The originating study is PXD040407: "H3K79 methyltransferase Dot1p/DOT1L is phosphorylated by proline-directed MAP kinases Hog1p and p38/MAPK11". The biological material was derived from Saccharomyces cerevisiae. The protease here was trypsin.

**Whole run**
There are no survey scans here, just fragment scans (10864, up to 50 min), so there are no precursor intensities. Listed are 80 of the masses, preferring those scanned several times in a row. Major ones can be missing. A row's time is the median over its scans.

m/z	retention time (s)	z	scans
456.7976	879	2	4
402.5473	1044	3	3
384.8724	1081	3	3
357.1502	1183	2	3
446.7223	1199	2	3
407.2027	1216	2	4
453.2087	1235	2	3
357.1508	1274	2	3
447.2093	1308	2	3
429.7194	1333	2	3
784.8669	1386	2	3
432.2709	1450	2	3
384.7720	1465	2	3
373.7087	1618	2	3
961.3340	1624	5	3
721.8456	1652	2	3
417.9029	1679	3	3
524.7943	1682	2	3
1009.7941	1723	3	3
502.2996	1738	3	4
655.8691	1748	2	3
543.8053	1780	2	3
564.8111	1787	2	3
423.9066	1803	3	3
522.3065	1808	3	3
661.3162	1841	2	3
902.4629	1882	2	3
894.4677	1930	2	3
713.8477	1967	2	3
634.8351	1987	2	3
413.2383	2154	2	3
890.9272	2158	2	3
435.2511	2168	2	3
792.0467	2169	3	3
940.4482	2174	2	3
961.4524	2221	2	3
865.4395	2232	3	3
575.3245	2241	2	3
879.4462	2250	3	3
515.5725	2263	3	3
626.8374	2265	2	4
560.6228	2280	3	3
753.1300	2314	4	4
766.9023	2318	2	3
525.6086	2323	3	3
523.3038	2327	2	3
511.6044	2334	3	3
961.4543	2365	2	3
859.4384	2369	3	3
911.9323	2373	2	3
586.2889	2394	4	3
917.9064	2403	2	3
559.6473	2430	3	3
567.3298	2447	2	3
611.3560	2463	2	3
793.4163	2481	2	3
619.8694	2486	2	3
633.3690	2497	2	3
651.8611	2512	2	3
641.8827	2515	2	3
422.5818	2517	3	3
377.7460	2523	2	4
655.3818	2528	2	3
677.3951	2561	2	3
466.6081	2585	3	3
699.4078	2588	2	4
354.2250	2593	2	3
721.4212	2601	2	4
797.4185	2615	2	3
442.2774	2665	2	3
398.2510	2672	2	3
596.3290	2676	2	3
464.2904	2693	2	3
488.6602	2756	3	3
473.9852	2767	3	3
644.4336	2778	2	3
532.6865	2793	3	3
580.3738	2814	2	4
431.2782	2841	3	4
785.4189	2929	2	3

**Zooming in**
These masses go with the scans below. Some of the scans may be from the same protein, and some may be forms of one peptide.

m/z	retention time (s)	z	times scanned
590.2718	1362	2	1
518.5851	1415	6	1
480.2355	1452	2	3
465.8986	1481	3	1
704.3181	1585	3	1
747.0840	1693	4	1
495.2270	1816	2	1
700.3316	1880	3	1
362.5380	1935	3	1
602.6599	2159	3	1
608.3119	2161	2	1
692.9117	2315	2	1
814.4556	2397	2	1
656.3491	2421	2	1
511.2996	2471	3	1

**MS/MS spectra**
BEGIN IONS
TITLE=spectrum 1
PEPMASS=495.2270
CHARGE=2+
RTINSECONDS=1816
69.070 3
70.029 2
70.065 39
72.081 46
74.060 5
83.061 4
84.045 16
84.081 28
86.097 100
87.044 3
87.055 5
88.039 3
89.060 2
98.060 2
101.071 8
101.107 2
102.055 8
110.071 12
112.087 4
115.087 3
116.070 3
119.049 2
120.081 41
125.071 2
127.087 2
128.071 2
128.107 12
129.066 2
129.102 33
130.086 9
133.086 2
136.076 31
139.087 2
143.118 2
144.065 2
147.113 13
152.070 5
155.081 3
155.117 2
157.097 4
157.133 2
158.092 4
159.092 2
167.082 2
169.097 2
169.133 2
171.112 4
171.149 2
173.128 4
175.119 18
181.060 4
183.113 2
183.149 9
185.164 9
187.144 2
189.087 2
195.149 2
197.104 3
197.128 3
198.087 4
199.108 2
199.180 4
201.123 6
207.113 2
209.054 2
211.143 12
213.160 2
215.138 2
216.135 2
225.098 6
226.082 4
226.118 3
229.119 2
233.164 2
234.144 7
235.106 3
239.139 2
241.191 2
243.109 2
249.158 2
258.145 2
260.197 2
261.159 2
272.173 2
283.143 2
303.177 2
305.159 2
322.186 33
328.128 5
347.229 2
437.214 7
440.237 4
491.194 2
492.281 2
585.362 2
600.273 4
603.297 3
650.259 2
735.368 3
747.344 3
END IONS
Marked peaks: {"175.119": "y_1", "322.186": "y_2", "437.214": "y_3", "600.273": "y_4", "747.344": "y_5", "243.109": "b_2", "158.092": "y_1-NH3", "305.159": "y_2-NH3", "225.098": "b_2-H2O", "226.082": "b_2-NH3", "650.259": "b_5-H2O", "101.071": "a_1", "84.045": "immonium Q-NH3", "87.055": "immonium N", "88.039": "immonium D", "112.087": "immonium R-NH3", "120.081": "immonium F", "136.076": "immonium Y"}
Peptide: QNFYDFR
Probability: 98%

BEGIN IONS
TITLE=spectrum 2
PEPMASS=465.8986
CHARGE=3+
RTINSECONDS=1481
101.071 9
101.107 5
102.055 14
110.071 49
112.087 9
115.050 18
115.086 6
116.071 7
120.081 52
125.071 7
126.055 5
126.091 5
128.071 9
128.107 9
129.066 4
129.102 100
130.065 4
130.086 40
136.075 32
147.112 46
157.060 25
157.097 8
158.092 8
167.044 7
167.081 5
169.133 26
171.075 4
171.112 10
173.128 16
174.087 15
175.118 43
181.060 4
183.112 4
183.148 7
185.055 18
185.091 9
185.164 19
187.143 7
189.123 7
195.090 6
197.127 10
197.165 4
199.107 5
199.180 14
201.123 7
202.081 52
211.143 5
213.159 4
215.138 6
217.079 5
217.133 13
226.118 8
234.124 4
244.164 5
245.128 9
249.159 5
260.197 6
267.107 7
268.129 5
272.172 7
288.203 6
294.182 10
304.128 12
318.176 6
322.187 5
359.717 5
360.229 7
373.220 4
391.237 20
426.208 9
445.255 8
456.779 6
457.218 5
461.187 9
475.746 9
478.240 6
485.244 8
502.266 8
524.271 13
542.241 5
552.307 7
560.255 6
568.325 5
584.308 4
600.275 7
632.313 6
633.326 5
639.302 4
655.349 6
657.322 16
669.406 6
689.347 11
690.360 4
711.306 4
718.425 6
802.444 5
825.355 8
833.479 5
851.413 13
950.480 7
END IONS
Marked peaks: {"147.112": "y_1", "294.182": "y_2", "391.237": "y_3", "851.413": "y_7", "426.208": "y_7 2+", "950.480": "y_8", "475.746": "y_8 2+", "524.271": "y_9 2+", "202.081": "b_2", "129.102": "y_1-H2O", "130.086": "y_1-NH3", "373.220": "y_3-H2O", "502.266": "y_4-H2O", "185.055": "b_2-NH3", "174.087": "a_2", "461.187": "int GHHE", "101.107": "immonium K", "102.055": "immonium E", "110.071": "immonium H", "120.081": "immonium F"}
Peptide: SNFPVGHHEPFK
Probability: 99%

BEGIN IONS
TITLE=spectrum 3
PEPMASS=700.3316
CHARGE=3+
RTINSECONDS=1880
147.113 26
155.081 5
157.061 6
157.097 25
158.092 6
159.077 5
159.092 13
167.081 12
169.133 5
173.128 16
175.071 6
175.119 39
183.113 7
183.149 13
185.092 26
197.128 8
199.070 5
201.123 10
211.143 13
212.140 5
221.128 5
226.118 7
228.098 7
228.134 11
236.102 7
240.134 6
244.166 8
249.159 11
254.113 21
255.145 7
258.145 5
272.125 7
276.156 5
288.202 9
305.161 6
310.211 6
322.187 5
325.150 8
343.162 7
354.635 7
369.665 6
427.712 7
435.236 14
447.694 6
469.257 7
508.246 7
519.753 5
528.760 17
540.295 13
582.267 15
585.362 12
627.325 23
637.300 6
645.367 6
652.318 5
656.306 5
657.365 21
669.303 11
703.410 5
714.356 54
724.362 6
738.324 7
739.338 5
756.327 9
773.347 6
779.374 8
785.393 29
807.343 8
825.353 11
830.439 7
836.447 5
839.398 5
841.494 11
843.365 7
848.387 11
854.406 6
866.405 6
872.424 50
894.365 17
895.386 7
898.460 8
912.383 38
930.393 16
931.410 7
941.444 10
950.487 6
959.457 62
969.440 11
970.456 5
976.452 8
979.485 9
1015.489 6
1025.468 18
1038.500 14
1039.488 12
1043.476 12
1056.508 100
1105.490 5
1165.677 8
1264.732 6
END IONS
Marked peaks: {"175.119": "y_1", "322.187": "y_2", "469.257": "y_3", "540.295": "y_4", "627.325": "y_5", "714.356": "y_6", "785.393": "y_7", "872.424": "y_8", "959.457": "y_9", "1056.508": "y_10", "528.760": "y_10 2+", "185.092": "b_2", "435.236": "b_4", "582.267": "b_5", "669.303": "b_6", "756.327": "b_7", "843.365": "b_8", "930.393": "b_9", "1043.476": "b_10", "158.092": "y_1-NH3", "305.161": "y_2-NH3", "854.406": "y_8-H2O", "427.712": "y_8-H2O 2+", "941.444": "y_9-H2O", "1038.500": "y_10-H2O", "1039.488": "y_10-NH3", "519.753": "y_10-H2O 2+", "167.081": "b_2-H2O", "738.324": "b_7-H2O", "369.665": "b_7-H2O 2+", "825.353": "b_8-H2O", "912.383": "b_9-H2O", "979.485": "b_10-CH4SO", "1025.468": "b_10-H2O", "157.097": "a_2", "1015.489": "a_10", "157.061": "int SS-H2O", "159.077": "int SA", "173.128": "int SL-CO", "175.071": "int SS", "183.113": "int SL-H2O", "183.149": "int PI-CO", "201.123": "int SL", "211.143": "int PI", "254.113": "int PSS-H2O", "272.125": "int PSS", "343.162": "int PSSA"}
Peptide: SPIHM(+15.99)SSSSLPSSASSAFFR
Probability: 99%

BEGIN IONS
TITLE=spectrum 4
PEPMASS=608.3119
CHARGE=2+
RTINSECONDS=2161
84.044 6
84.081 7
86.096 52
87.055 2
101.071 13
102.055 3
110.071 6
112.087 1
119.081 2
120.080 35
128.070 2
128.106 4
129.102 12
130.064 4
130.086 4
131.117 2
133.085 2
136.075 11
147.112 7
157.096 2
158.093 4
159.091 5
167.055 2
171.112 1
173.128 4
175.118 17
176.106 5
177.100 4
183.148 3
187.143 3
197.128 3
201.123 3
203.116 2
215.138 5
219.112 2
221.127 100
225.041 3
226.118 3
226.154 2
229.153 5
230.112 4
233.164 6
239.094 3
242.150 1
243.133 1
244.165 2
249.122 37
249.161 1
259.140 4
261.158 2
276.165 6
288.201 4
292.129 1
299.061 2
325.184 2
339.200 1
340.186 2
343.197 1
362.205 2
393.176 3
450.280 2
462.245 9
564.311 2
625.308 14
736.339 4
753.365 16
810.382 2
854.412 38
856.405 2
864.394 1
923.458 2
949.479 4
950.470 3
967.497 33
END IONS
Marked peaks: {"175.118": "y_1", "276.165": "y_2", "462.245": "y_3", "625.308": "y_4", "753.365": "y_5", "854.412": "y_6", "967.497": "y_7", "249.122": "b_2", "362.205": "b_3", "158.093": "y_1-NH3", "259.140": "y_2-NH3", "736.339": "y_5-NH3", "949.479": "y_7-H2O", "950.470": "y_7-NH3", "221.127": "a_2", "187.143": "int LT-CO", "197.128": "int LT-H2O", "215.138": "int LT", "230.112": "int TQ", "233.164": "int FL-CO", "261.158": "int FL", "292.129": "int QY", "325.184": "int LTQ-H2O", "343.197": "int LTQ", "393.176": "int TQY", "84.044": "immonium Q-NH3", "86.096": "immonium L/I", "101.071": "immonium Q", "112.087": "immonium R-NH3", "120.080": "immonium F", "136.075": "immonium Y", "159.091": "immonium W"}
Peptide: TFLTQYWTR
Probability: 99%

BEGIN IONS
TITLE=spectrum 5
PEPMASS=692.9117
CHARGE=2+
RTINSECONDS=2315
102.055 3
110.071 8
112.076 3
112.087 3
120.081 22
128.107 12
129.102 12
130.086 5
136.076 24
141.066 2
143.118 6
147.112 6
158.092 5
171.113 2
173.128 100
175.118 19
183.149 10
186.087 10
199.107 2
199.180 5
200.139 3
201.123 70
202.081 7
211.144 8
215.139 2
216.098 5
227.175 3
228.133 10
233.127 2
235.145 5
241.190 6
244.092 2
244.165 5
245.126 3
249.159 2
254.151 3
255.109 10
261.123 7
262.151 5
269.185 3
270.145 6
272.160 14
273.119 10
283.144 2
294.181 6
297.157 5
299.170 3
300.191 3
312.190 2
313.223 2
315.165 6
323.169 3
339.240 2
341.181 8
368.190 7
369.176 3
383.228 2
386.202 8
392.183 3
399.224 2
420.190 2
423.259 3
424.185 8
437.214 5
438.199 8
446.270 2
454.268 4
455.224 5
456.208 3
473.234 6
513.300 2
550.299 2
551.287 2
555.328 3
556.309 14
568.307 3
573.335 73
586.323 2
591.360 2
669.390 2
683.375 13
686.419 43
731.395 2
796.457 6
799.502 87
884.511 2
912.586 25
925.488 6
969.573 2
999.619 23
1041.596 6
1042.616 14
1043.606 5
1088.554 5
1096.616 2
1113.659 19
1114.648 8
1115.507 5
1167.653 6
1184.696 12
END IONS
Marked peaks: {"175.118": "y_1", "262.151": "y_2", "573.335": "y_5", "686.419": "y_6", "799.502": "y_7", "912.586": "y_8", "999.619": "y_9", "1113.659": "y_10", "1184.696": "y_11", "201.123": "b_2", "272.160": "b_3", "386.202": "b_4", "473.234": "b_5", "586.323": "b_6", "158.092": "y_1-NH3", "245.126": "y_2-NH3", "555.328": "y_5-H2O", "556.309": "y_5-NH3", "669.390": "y_6-NH3", "254.151": "b_3-H2O", "368.190": "b_4-H2O", "369.176": "b_4-NH3", "455.224": "b_5-H2O", "456.208": "b_5-NH3", "568.307": "b_6-H2O", "173.128": "a_2", "244.165": "a_3", "171.113": "int PT-CO", "183.149": "int LP-CO", "186.087": "int AN", "199.107": "int PT", "199.180": "int IL-CO", "202.081": "int NS", "211.144": "int LP", "215.139": "int TL", "227.175": "int IL", "255.109": "int ANS-H2O", "273.119": "int ANS", "294.181": "int LPT-H2O", "297.157": "int NSI-H2O", "299.170": "int LAN", "312.190": "int LPT", "315.165": "int NSI", "399.224": "int PTLS", "112.087": "immonium R-NH3"}
Peptide: SLANSILLPTLSR
Probability: 99%

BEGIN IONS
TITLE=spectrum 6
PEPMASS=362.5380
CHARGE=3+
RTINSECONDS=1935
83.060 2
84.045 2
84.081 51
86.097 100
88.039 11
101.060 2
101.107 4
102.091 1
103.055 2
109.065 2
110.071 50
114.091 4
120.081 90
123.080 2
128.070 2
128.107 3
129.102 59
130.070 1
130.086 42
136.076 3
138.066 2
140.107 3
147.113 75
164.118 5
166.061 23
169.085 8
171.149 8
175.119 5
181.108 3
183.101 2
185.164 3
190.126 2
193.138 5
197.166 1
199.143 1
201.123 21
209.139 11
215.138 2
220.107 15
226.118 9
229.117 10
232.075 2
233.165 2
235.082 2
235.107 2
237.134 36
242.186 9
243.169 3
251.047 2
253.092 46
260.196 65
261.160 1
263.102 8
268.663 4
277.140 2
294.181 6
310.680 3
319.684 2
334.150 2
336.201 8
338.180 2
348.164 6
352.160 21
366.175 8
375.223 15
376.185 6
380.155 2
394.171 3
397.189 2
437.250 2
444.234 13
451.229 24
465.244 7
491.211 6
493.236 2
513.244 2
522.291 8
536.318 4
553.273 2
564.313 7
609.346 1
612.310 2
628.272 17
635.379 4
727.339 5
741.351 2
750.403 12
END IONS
Marked peaks: {"147.113": "y_1", "260.196": "y_2", "375.223": "y_3", "522.291": "y_4", "635.379": "y_5", "750.403": "y_6", "444.234": "y_7 2+", "199.143": "b_2", "336.201": "b_3", "451.229": "b_4", "226.118": "b_4 2+", "564.313": "b_5", "129.102": "y_1-H2O", "130.086": "y_1-NH3", "242.186": "y_2-H2O", "243.169": "y_2-NH3", "171.149": "a_2", "536.318": "a_5", "201.123": "int DL-CO", "209.139": "int VH-CO", "229.117": "int DL", "233.165": "int LF-CO", "235.107": "int FD-CO", "237.134": "int VH", "253.092": "int HD", "261.160": "int LF", "263.102": "int FD", "352.160": "int VHD", "366.175": "int HDL", "376.185": "int DLF", "465.244": "int VHDL", "491.211": "int DLFD", "513.244": "int HDLF", "84.081": "immonium K-NH3", "86.097": "immonium L/I", "88.039": "immonium D", "101.107": "immonium K", "110.071": "immonium H", "120.081": "immonium F"}
Peptide: VVHDLFDLK
Probability: 99%

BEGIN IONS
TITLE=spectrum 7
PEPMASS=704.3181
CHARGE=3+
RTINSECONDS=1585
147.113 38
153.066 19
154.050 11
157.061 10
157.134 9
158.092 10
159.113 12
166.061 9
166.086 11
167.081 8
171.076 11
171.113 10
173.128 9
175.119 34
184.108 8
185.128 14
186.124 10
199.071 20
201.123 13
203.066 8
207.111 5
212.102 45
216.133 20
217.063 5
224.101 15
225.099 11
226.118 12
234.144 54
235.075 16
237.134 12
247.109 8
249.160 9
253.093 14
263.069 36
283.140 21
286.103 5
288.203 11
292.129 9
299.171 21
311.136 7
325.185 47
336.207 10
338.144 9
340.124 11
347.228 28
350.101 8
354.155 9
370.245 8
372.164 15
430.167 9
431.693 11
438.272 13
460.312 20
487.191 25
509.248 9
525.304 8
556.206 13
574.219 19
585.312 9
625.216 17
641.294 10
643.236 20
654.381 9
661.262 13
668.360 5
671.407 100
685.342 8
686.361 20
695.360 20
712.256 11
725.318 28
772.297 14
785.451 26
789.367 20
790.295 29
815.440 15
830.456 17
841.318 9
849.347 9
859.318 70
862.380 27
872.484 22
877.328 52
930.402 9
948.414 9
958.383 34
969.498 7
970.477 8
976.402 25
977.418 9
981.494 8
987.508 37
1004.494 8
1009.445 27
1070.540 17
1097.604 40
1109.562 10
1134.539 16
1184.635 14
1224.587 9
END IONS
Marked peaks: {"147.113": "y_1", "234.144": "y_2", "347.228": "y_3", "460.312": "y_4", "671.407": "y_6", "336.207": "y_6 2+", "785.451": "y_7", "872.484": "y_8", "987.508": "y_9", "1134.539": "y_10", "372.164": "b_3", "487.191": "b_4", "574.219": "b_5", "661.262": "b_6", "790.295": "b_7", "877.328": "b_8", "976.402": "b_9", "216.133": "y_2-H2O", "654.381": "y_6-NH3", "969.498": "y_9-H2O", "970.477": "y_9-NH3", "1070.540": "y_10-CH4SO", "354.155": "b_3-H2O", "556.206": "b_5-H2O", "643.236": "b_6-H2O", "772.297": "b_7-H2O", "859.318": "b_8-H2O", "430.167": "b_8-H2O 2+", "958.383": "b_9-H2O", "930.402": "b_17-NH3 2+", "207.111": "a_2", "173.128": "int LS-CO", "184.108": "int NP-CO", "201.123": "int LS", "203.066": "int DS", "212.102": "int NP", "225.099": "int SH", "235.075": "int M(+15.99)D-CO", "247.109": "int VM(+15.99)", "253.093": "int HD", "263.069": "int M(+15.99)D", "325.185": "int PNL", "340.124": "int SHD", "350.101": "int M(+15.99)DS", "438.272": "int PNLL", "525.304": "int PNLLS"}
Peptide: FSHDSSESVM(+15.99)DSNPNLLSK selected as M+1
Probability: 99%

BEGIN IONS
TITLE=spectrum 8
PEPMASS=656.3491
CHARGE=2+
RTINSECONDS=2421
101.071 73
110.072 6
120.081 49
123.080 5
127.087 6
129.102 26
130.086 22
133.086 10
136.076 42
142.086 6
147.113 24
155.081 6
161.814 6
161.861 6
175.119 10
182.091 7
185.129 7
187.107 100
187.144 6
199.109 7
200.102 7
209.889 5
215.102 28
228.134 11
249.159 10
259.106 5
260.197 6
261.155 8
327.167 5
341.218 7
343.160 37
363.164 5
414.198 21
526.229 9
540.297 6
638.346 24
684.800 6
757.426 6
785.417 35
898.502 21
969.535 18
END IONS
Marked peaks: {"147.113": "y_1", "260.197": "y_2", "638.346": "y_5", "785.417": "y_6", "898.502": "y_7", "969.535": "y_8", "215.102": "b_2", "343.160": "b_3", "414.198": "b_4", "129.102": "y_1-H2O", "130.086": "y_1-NH3", "540.297": "y_9-H2O 2+", "187.107": "a_2", "185.129": "int AI", "200.102": "int QA", "228.134": "int VQ", "363.164": "int FSQ", "526.229": "int FSQY", "101.071": "immonium Q", "120.081": "immonium F", "136.076": "immonium Y"}
Peptide: DVQAIFSQYLK
Probability: 99%

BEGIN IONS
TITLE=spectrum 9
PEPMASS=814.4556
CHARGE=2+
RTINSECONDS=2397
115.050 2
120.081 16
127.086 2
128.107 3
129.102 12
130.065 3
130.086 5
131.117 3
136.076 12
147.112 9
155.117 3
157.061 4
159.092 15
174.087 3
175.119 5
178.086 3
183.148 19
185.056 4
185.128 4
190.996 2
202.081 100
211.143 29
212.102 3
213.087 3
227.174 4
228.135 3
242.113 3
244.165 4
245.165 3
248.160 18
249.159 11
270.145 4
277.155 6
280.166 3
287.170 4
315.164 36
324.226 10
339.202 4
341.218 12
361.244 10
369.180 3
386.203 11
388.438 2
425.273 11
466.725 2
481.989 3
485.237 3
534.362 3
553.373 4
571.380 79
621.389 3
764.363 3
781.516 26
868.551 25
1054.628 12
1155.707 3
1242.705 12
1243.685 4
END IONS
Marked peaks: {"147.112": "y_1", "248.160": "y_2", "361.244": "y_3", "571.380": "y_5", "781.516": "y_7", "868.551": "y_8", "1054.628": "y_9", "1242.705": "y_11", "202.081": "b_2", "315.164": "b_3", "386.203": "b_4", "129.102": "y_1-H2O", "130.086": "y_1-NH3", "553.373": "y_5-H2O", "185.056": "b_2-NH3", "369.180": "b_4-NH3", "174.087": "a_2", "287.170": "a_3", "183.148": "int PI-CO", "185.128": "int IA", "211.143": "int PI", "227.174": "int LI", "228.135": "int NI", "324.226": "int IPL", "425.273": "int PLIT", "534.362": "int PIPLI", "159.092": "immonium W"}
Peptide: SNIASTWSPIPLITK
Probability: 99%

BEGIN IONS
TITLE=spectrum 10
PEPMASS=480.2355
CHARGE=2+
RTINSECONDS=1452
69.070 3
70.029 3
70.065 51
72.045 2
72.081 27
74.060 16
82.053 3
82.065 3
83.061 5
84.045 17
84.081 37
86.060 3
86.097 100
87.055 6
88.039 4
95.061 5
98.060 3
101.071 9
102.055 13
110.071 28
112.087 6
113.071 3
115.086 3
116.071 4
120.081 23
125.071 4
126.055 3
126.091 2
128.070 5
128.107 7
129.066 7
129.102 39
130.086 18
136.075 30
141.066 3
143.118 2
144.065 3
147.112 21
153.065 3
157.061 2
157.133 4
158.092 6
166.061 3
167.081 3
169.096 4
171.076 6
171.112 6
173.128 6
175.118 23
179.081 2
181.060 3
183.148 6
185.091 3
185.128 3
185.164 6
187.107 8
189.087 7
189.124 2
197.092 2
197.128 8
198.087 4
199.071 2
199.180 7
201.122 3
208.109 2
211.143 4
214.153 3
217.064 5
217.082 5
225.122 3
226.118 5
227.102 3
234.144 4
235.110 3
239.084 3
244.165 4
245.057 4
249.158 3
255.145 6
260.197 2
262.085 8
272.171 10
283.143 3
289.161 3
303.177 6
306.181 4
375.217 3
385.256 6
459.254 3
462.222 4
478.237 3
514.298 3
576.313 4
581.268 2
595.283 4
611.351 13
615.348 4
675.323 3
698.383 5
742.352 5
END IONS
Marked peaks: {"175.118": "y_1", "272.171": "y_2", "385.256": "y_3", "514.298": "y_4", "611.351": "y_5", "306.181": "y_5 2+", "698.383": "y_6", "262.085": "b_2", "158.092": "y_1-NH3", "255.145": "y_2-NH3", "198.087": "b_2-CH4SO", "245.057": "b_2-NH3", "70.065": "immonium P", "84.045": "immonium E-H2O", "86.097": "immonium L/I", "87.055": "immonium N", "102.055": "immonium E", "112.087": "immonium R-NH3"}
Peptide: M(+15.99)NSPELPR
Probability: 99%

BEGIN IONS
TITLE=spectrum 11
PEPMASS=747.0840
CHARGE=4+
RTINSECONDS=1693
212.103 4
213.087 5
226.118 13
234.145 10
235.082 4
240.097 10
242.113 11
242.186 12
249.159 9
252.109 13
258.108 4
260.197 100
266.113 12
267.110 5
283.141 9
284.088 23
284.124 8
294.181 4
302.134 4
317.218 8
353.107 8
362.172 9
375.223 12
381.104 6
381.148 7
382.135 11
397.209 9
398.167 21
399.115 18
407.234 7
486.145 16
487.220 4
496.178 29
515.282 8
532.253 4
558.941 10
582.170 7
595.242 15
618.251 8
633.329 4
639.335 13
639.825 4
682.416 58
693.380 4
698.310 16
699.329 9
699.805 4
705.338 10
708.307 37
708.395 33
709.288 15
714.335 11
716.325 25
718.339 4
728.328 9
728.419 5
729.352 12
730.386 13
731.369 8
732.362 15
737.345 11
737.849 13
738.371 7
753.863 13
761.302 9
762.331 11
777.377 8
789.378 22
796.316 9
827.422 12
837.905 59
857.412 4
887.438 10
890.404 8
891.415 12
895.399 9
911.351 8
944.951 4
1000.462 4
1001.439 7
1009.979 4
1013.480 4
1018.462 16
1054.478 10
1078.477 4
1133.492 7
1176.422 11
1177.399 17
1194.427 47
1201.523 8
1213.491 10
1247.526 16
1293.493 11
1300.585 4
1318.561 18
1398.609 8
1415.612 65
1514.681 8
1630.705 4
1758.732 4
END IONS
Marked peaks: {"260.197": "y_2", "375.223": "y_3", "639.335": "y_10 2+", "753.863": "y_12 2+", "789.378": "y_13 2+", "837.905": "y_14 2+", "558.941": "y_14 3+", "887.438": "y_15 2+", "944.951": "y_16 2+", "895.399": "y_23 3+", "242.186": "y_2-H2O", "1000.462": "y_17-H2O 2+", "284.088": "b_3-H2O", "399.115": "b_4-H2O", "486.145": "b_5-H2O", "1194.427": "b_11-H2O", "1293.493": "b_12-H2O", "1247.526": "b_22-H2O 2+", "283.141": "int PAN", "381.148": "int NHE", "382.135": "int HED", "398.167": "int PAND", "496.178": "int NHED"}
Peptide: EGDDSNVNHEDVPANDQQFRDEVDIK
Probability: 90%

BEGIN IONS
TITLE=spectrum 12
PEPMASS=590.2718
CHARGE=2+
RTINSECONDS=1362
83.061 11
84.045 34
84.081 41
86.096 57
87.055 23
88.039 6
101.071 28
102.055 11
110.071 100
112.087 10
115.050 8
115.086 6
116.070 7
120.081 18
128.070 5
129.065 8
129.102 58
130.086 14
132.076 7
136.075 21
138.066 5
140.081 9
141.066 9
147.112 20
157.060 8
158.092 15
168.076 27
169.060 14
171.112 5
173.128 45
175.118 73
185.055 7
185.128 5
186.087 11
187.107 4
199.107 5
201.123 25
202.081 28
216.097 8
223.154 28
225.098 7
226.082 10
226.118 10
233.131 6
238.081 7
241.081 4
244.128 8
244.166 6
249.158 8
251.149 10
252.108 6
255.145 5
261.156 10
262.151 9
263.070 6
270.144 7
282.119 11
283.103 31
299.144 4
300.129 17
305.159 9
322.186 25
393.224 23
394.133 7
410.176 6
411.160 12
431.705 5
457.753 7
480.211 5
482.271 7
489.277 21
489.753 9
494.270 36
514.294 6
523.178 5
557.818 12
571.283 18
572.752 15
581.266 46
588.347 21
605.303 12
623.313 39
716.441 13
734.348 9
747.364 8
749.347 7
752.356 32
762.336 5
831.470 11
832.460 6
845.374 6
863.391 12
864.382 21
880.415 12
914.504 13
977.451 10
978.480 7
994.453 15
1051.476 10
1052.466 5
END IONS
Marked peaks: {"175.118": "y_1", "322.186": "y_2", "393.224": "y_3", "494.270": "y_4", "623.313": "y_5", "752.356": "y_6", "880.415": "y_7", "994.453": "y_8", "1051.476": "y_9", "186.087": "b_2", "300.129": "b_3", "305.159": "y_2-NH3", "605.303": "y_5-H2O", "734.348": "y_6-H2O", "863.391": "y_7-NH3", "431.705": "y_7-H2O 2+", "168.076": "b_2-H2O", "169.060": "b_2-NH3", "282.119": "b_3-H2O", "283.103": "b_3-NH3", "410.176": "b_4-H2O", "411.160": "b_4-NH3", "101.071": "a_1", "158.092": "a_2", "581.266": "precursor-H2O 2+", "84.045": "immonium E-H2O", "87.055": "immonium N", "102.055": "immonium E", "112.087": "immonium R-NH3", "120.081": "immonium F"}
Peptide: QGNQEETAFR
Probability: 99%

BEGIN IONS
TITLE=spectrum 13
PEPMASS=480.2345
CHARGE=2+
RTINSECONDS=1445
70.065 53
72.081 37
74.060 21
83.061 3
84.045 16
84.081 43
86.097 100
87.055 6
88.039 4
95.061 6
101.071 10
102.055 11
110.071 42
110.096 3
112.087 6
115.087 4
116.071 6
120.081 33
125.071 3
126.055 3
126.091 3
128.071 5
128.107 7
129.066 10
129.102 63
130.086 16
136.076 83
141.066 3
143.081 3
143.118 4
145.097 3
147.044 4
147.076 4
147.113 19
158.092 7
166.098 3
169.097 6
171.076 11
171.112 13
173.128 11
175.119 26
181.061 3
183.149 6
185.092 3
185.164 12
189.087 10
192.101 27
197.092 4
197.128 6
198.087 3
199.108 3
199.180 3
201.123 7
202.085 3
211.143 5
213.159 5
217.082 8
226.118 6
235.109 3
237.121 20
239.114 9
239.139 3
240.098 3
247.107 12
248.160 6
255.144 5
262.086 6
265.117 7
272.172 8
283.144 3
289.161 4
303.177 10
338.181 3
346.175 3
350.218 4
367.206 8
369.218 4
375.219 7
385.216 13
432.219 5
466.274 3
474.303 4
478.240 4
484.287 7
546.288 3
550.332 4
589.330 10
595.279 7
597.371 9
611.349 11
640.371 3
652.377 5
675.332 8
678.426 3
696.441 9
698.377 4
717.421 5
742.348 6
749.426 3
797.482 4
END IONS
The same precursor as scan 10 and at about the same time. Shared peaks include that scan's b_2, y_1, y_2, y_5 and y_6.
Marked peaks: {"175.119": "y_1", "272.172": "y_2", "611.349": "y_5", "698.377": "y_6", "262.086": "b_2", "158.092": "y_1-NH3", "255.144": "y_2-NH3", "198.087": "b_2-CH4SO", "70.065": "immonium P", "84.045": "immonium E-H2O", "86.097": "immonium L/I", "87.055": "immonium N", "102.055": "immonium E", "112.087": "immonium R-NH3"}
Peptide: M(+15.99)NSPELPR
Probability: 90%

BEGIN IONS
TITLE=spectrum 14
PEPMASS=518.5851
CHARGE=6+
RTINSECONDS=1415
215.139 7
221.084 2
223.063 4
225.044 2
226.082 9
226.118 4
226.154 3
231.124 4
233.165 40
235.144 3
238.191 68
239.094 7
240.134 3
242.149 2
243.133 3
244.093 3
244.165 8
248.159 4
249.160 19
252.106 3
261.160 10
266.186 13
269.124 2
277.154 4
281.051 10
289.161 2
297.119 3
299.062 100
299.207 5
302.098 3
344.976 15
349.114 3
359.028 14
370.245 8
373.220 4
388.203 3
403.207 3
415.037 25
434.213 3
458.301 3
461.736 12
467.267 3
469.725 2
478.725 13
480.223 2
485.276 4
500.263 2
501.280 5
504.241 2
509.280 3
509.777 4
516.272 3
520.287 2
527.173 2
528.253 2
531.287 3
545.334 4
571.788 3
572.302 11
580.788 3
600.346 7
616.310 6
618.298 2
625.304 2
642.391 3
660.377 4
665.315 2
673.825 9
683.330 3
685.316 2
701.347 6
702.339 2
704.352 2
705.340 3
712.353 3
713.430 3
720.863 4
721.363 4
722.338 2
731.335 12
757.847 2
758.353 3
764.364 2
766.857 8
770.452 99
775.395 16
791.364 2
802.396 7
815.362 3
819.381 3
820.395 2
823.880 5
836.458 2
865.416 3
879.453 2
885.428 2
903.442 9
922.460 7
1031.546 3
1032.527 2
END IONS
Marked peaks: none made
Peptide: unknown

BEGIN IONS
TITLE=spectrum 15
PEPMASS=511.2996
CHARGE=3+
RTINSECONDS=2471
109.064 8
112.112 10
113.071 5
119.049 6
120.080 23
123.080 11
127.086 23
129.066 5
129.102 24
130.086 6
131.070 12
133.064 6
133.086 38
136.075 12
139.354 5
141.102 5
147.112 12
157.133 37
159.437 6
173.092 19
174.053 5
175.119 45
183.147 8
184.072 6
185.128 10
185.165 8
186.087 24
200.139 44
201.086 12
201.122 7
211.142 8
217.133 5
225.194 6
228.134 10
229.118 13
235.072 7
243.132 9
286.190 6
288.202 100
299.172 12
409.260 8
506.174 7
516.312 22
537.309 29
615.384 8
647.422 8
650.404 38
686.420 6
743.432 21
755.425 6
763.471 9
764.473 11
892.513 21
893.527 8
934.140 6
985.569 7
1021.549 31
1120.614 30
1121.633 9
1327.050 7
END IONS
Marked peaks: {"175.119": "y_1", "537.309": "y_4", "650.404": "y_5", "763.471": "y_6", "892.513": "y_7", "1021.549": "y_8", "1120.614": "y_9", "185.128": "b_2", "299.172": "b_3", "286.190": "y_2-NH3", "217.133": "y_3-NH3 2+", "157.133": "a_2", "120.080": "immonium F"}
Peptide: IANIVEEIISFKR
Probability: 99%

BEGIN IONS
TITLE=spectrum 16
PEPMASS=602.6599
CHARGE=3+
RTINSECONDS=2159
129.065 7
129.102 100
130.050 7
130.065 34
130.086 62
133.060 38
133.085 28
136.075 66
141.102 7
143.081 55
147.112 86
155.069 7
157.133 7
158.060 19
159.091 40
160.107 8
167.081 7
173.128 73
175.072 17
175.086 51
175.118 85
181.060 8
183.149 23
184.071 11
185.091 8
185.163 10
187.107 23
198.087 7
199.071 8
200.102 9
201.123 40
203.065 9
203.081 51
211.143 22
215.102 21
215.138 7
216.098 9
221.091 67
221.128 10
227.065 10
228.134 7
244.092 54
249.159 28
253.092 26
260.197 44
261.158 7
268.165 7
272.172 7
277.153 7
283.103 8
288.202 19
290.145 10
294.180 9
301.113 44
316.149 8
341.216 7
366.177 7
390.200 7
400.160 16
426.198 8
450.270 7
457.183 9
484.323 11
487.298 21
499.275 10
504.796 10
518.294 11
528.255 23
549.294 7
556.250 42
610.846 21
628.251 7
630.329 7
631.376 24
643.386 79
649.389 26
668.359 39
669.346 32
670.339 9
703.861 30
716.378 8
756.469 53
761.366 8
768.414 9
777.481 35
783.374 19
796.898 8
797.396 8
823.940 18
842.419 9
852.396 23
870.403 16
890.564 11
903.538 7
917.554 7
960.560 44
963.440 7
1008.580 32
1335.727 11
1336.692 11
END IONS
Marked peaks: {"147.112": "y_1", "260.197": "y_2", "649.389": "y_5", "777.481": "y_6", "890.564": "y_7", "610.846": "y_10 2+", "668.359": "y_11 2+", "768.414": "y_13 2+", "143.081": "b_2", "129.102": "y_1-H2O", "130.086": "y_1-NH3", "631.376": "y_5-H2O", "823.940": "y_14-NH3 2+"}
Peptide: AAQSLDSDQIKEFLLK
Probability: 99%
Further peaks fit a co-eluting peptide: DQGFLGVVNVR (2+, m/z 602.33): y_1 175.118, b_2 244.092, b_3 301.113, y_4 487.298, y_6 643.386, y_7 756.469, y_8 903.538, y_9 960.560

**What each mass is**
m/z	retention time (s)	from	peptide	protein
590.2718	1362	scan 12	QGNQEETAFR	MHP1
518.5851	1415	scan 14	unknown	-
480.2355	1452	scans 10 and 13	M(+15.99)NSPELPR	ADR1
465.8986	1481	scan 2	SNFPVGHHEPFK	CDC25
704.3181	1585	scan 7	FSHDSSESVM(+15.99)DSNPNLLSK selected as M+1	ADR1
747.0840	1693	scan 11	EGDDSNVNHEDVPANDQQFRDEVDIK	MHP1
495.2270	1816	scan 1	QNFYDFR	ADR1
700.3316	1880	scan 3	SPIHM(+15.99)SSSSLPSSASSAFFR	CDC25
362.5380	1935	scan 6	VVHDLFDLK	MHP1
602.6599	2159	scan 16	AAQSLDSDQIKEFLLK	MHP1
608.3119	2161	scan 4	TFLTQYWTR	CDC25
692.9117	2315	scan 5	SLANSILLPTLSR	ADR1
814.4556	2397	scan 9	SNIASTWSPIPLITK	CDC25
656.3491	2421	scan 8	DVQAIFSQYLK	ADR1
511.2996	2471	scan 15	IANIVEEIISFKR	CDC25

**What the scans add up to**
- Scans 1, 5, 7, 8, 10 and 13: 5 peptides of Regulatory protein ADR1 (ADR1, P07248). These scans cover residues 519-529, 609-627, 897-903, 1060-1067 and 1114-1126 of its 1323 residues.
- Scans 2, 3, 4, 9 and 15: 5 peptides of Cell division control protein 25 (CDC25, P04821). These scans cover residues 287-301, 951-962, 1202-1210, 1276-1295 and 1492-1504 of its 1589 residues.
- Scans 6, 11, 12 and 16: 4 peptides of MAP-homologous protein 1 (MHP1, P43638). These scans cover residues 1102-1110, 1212-1237, 1268-1283 and 1310-1319 of its 1398 residues.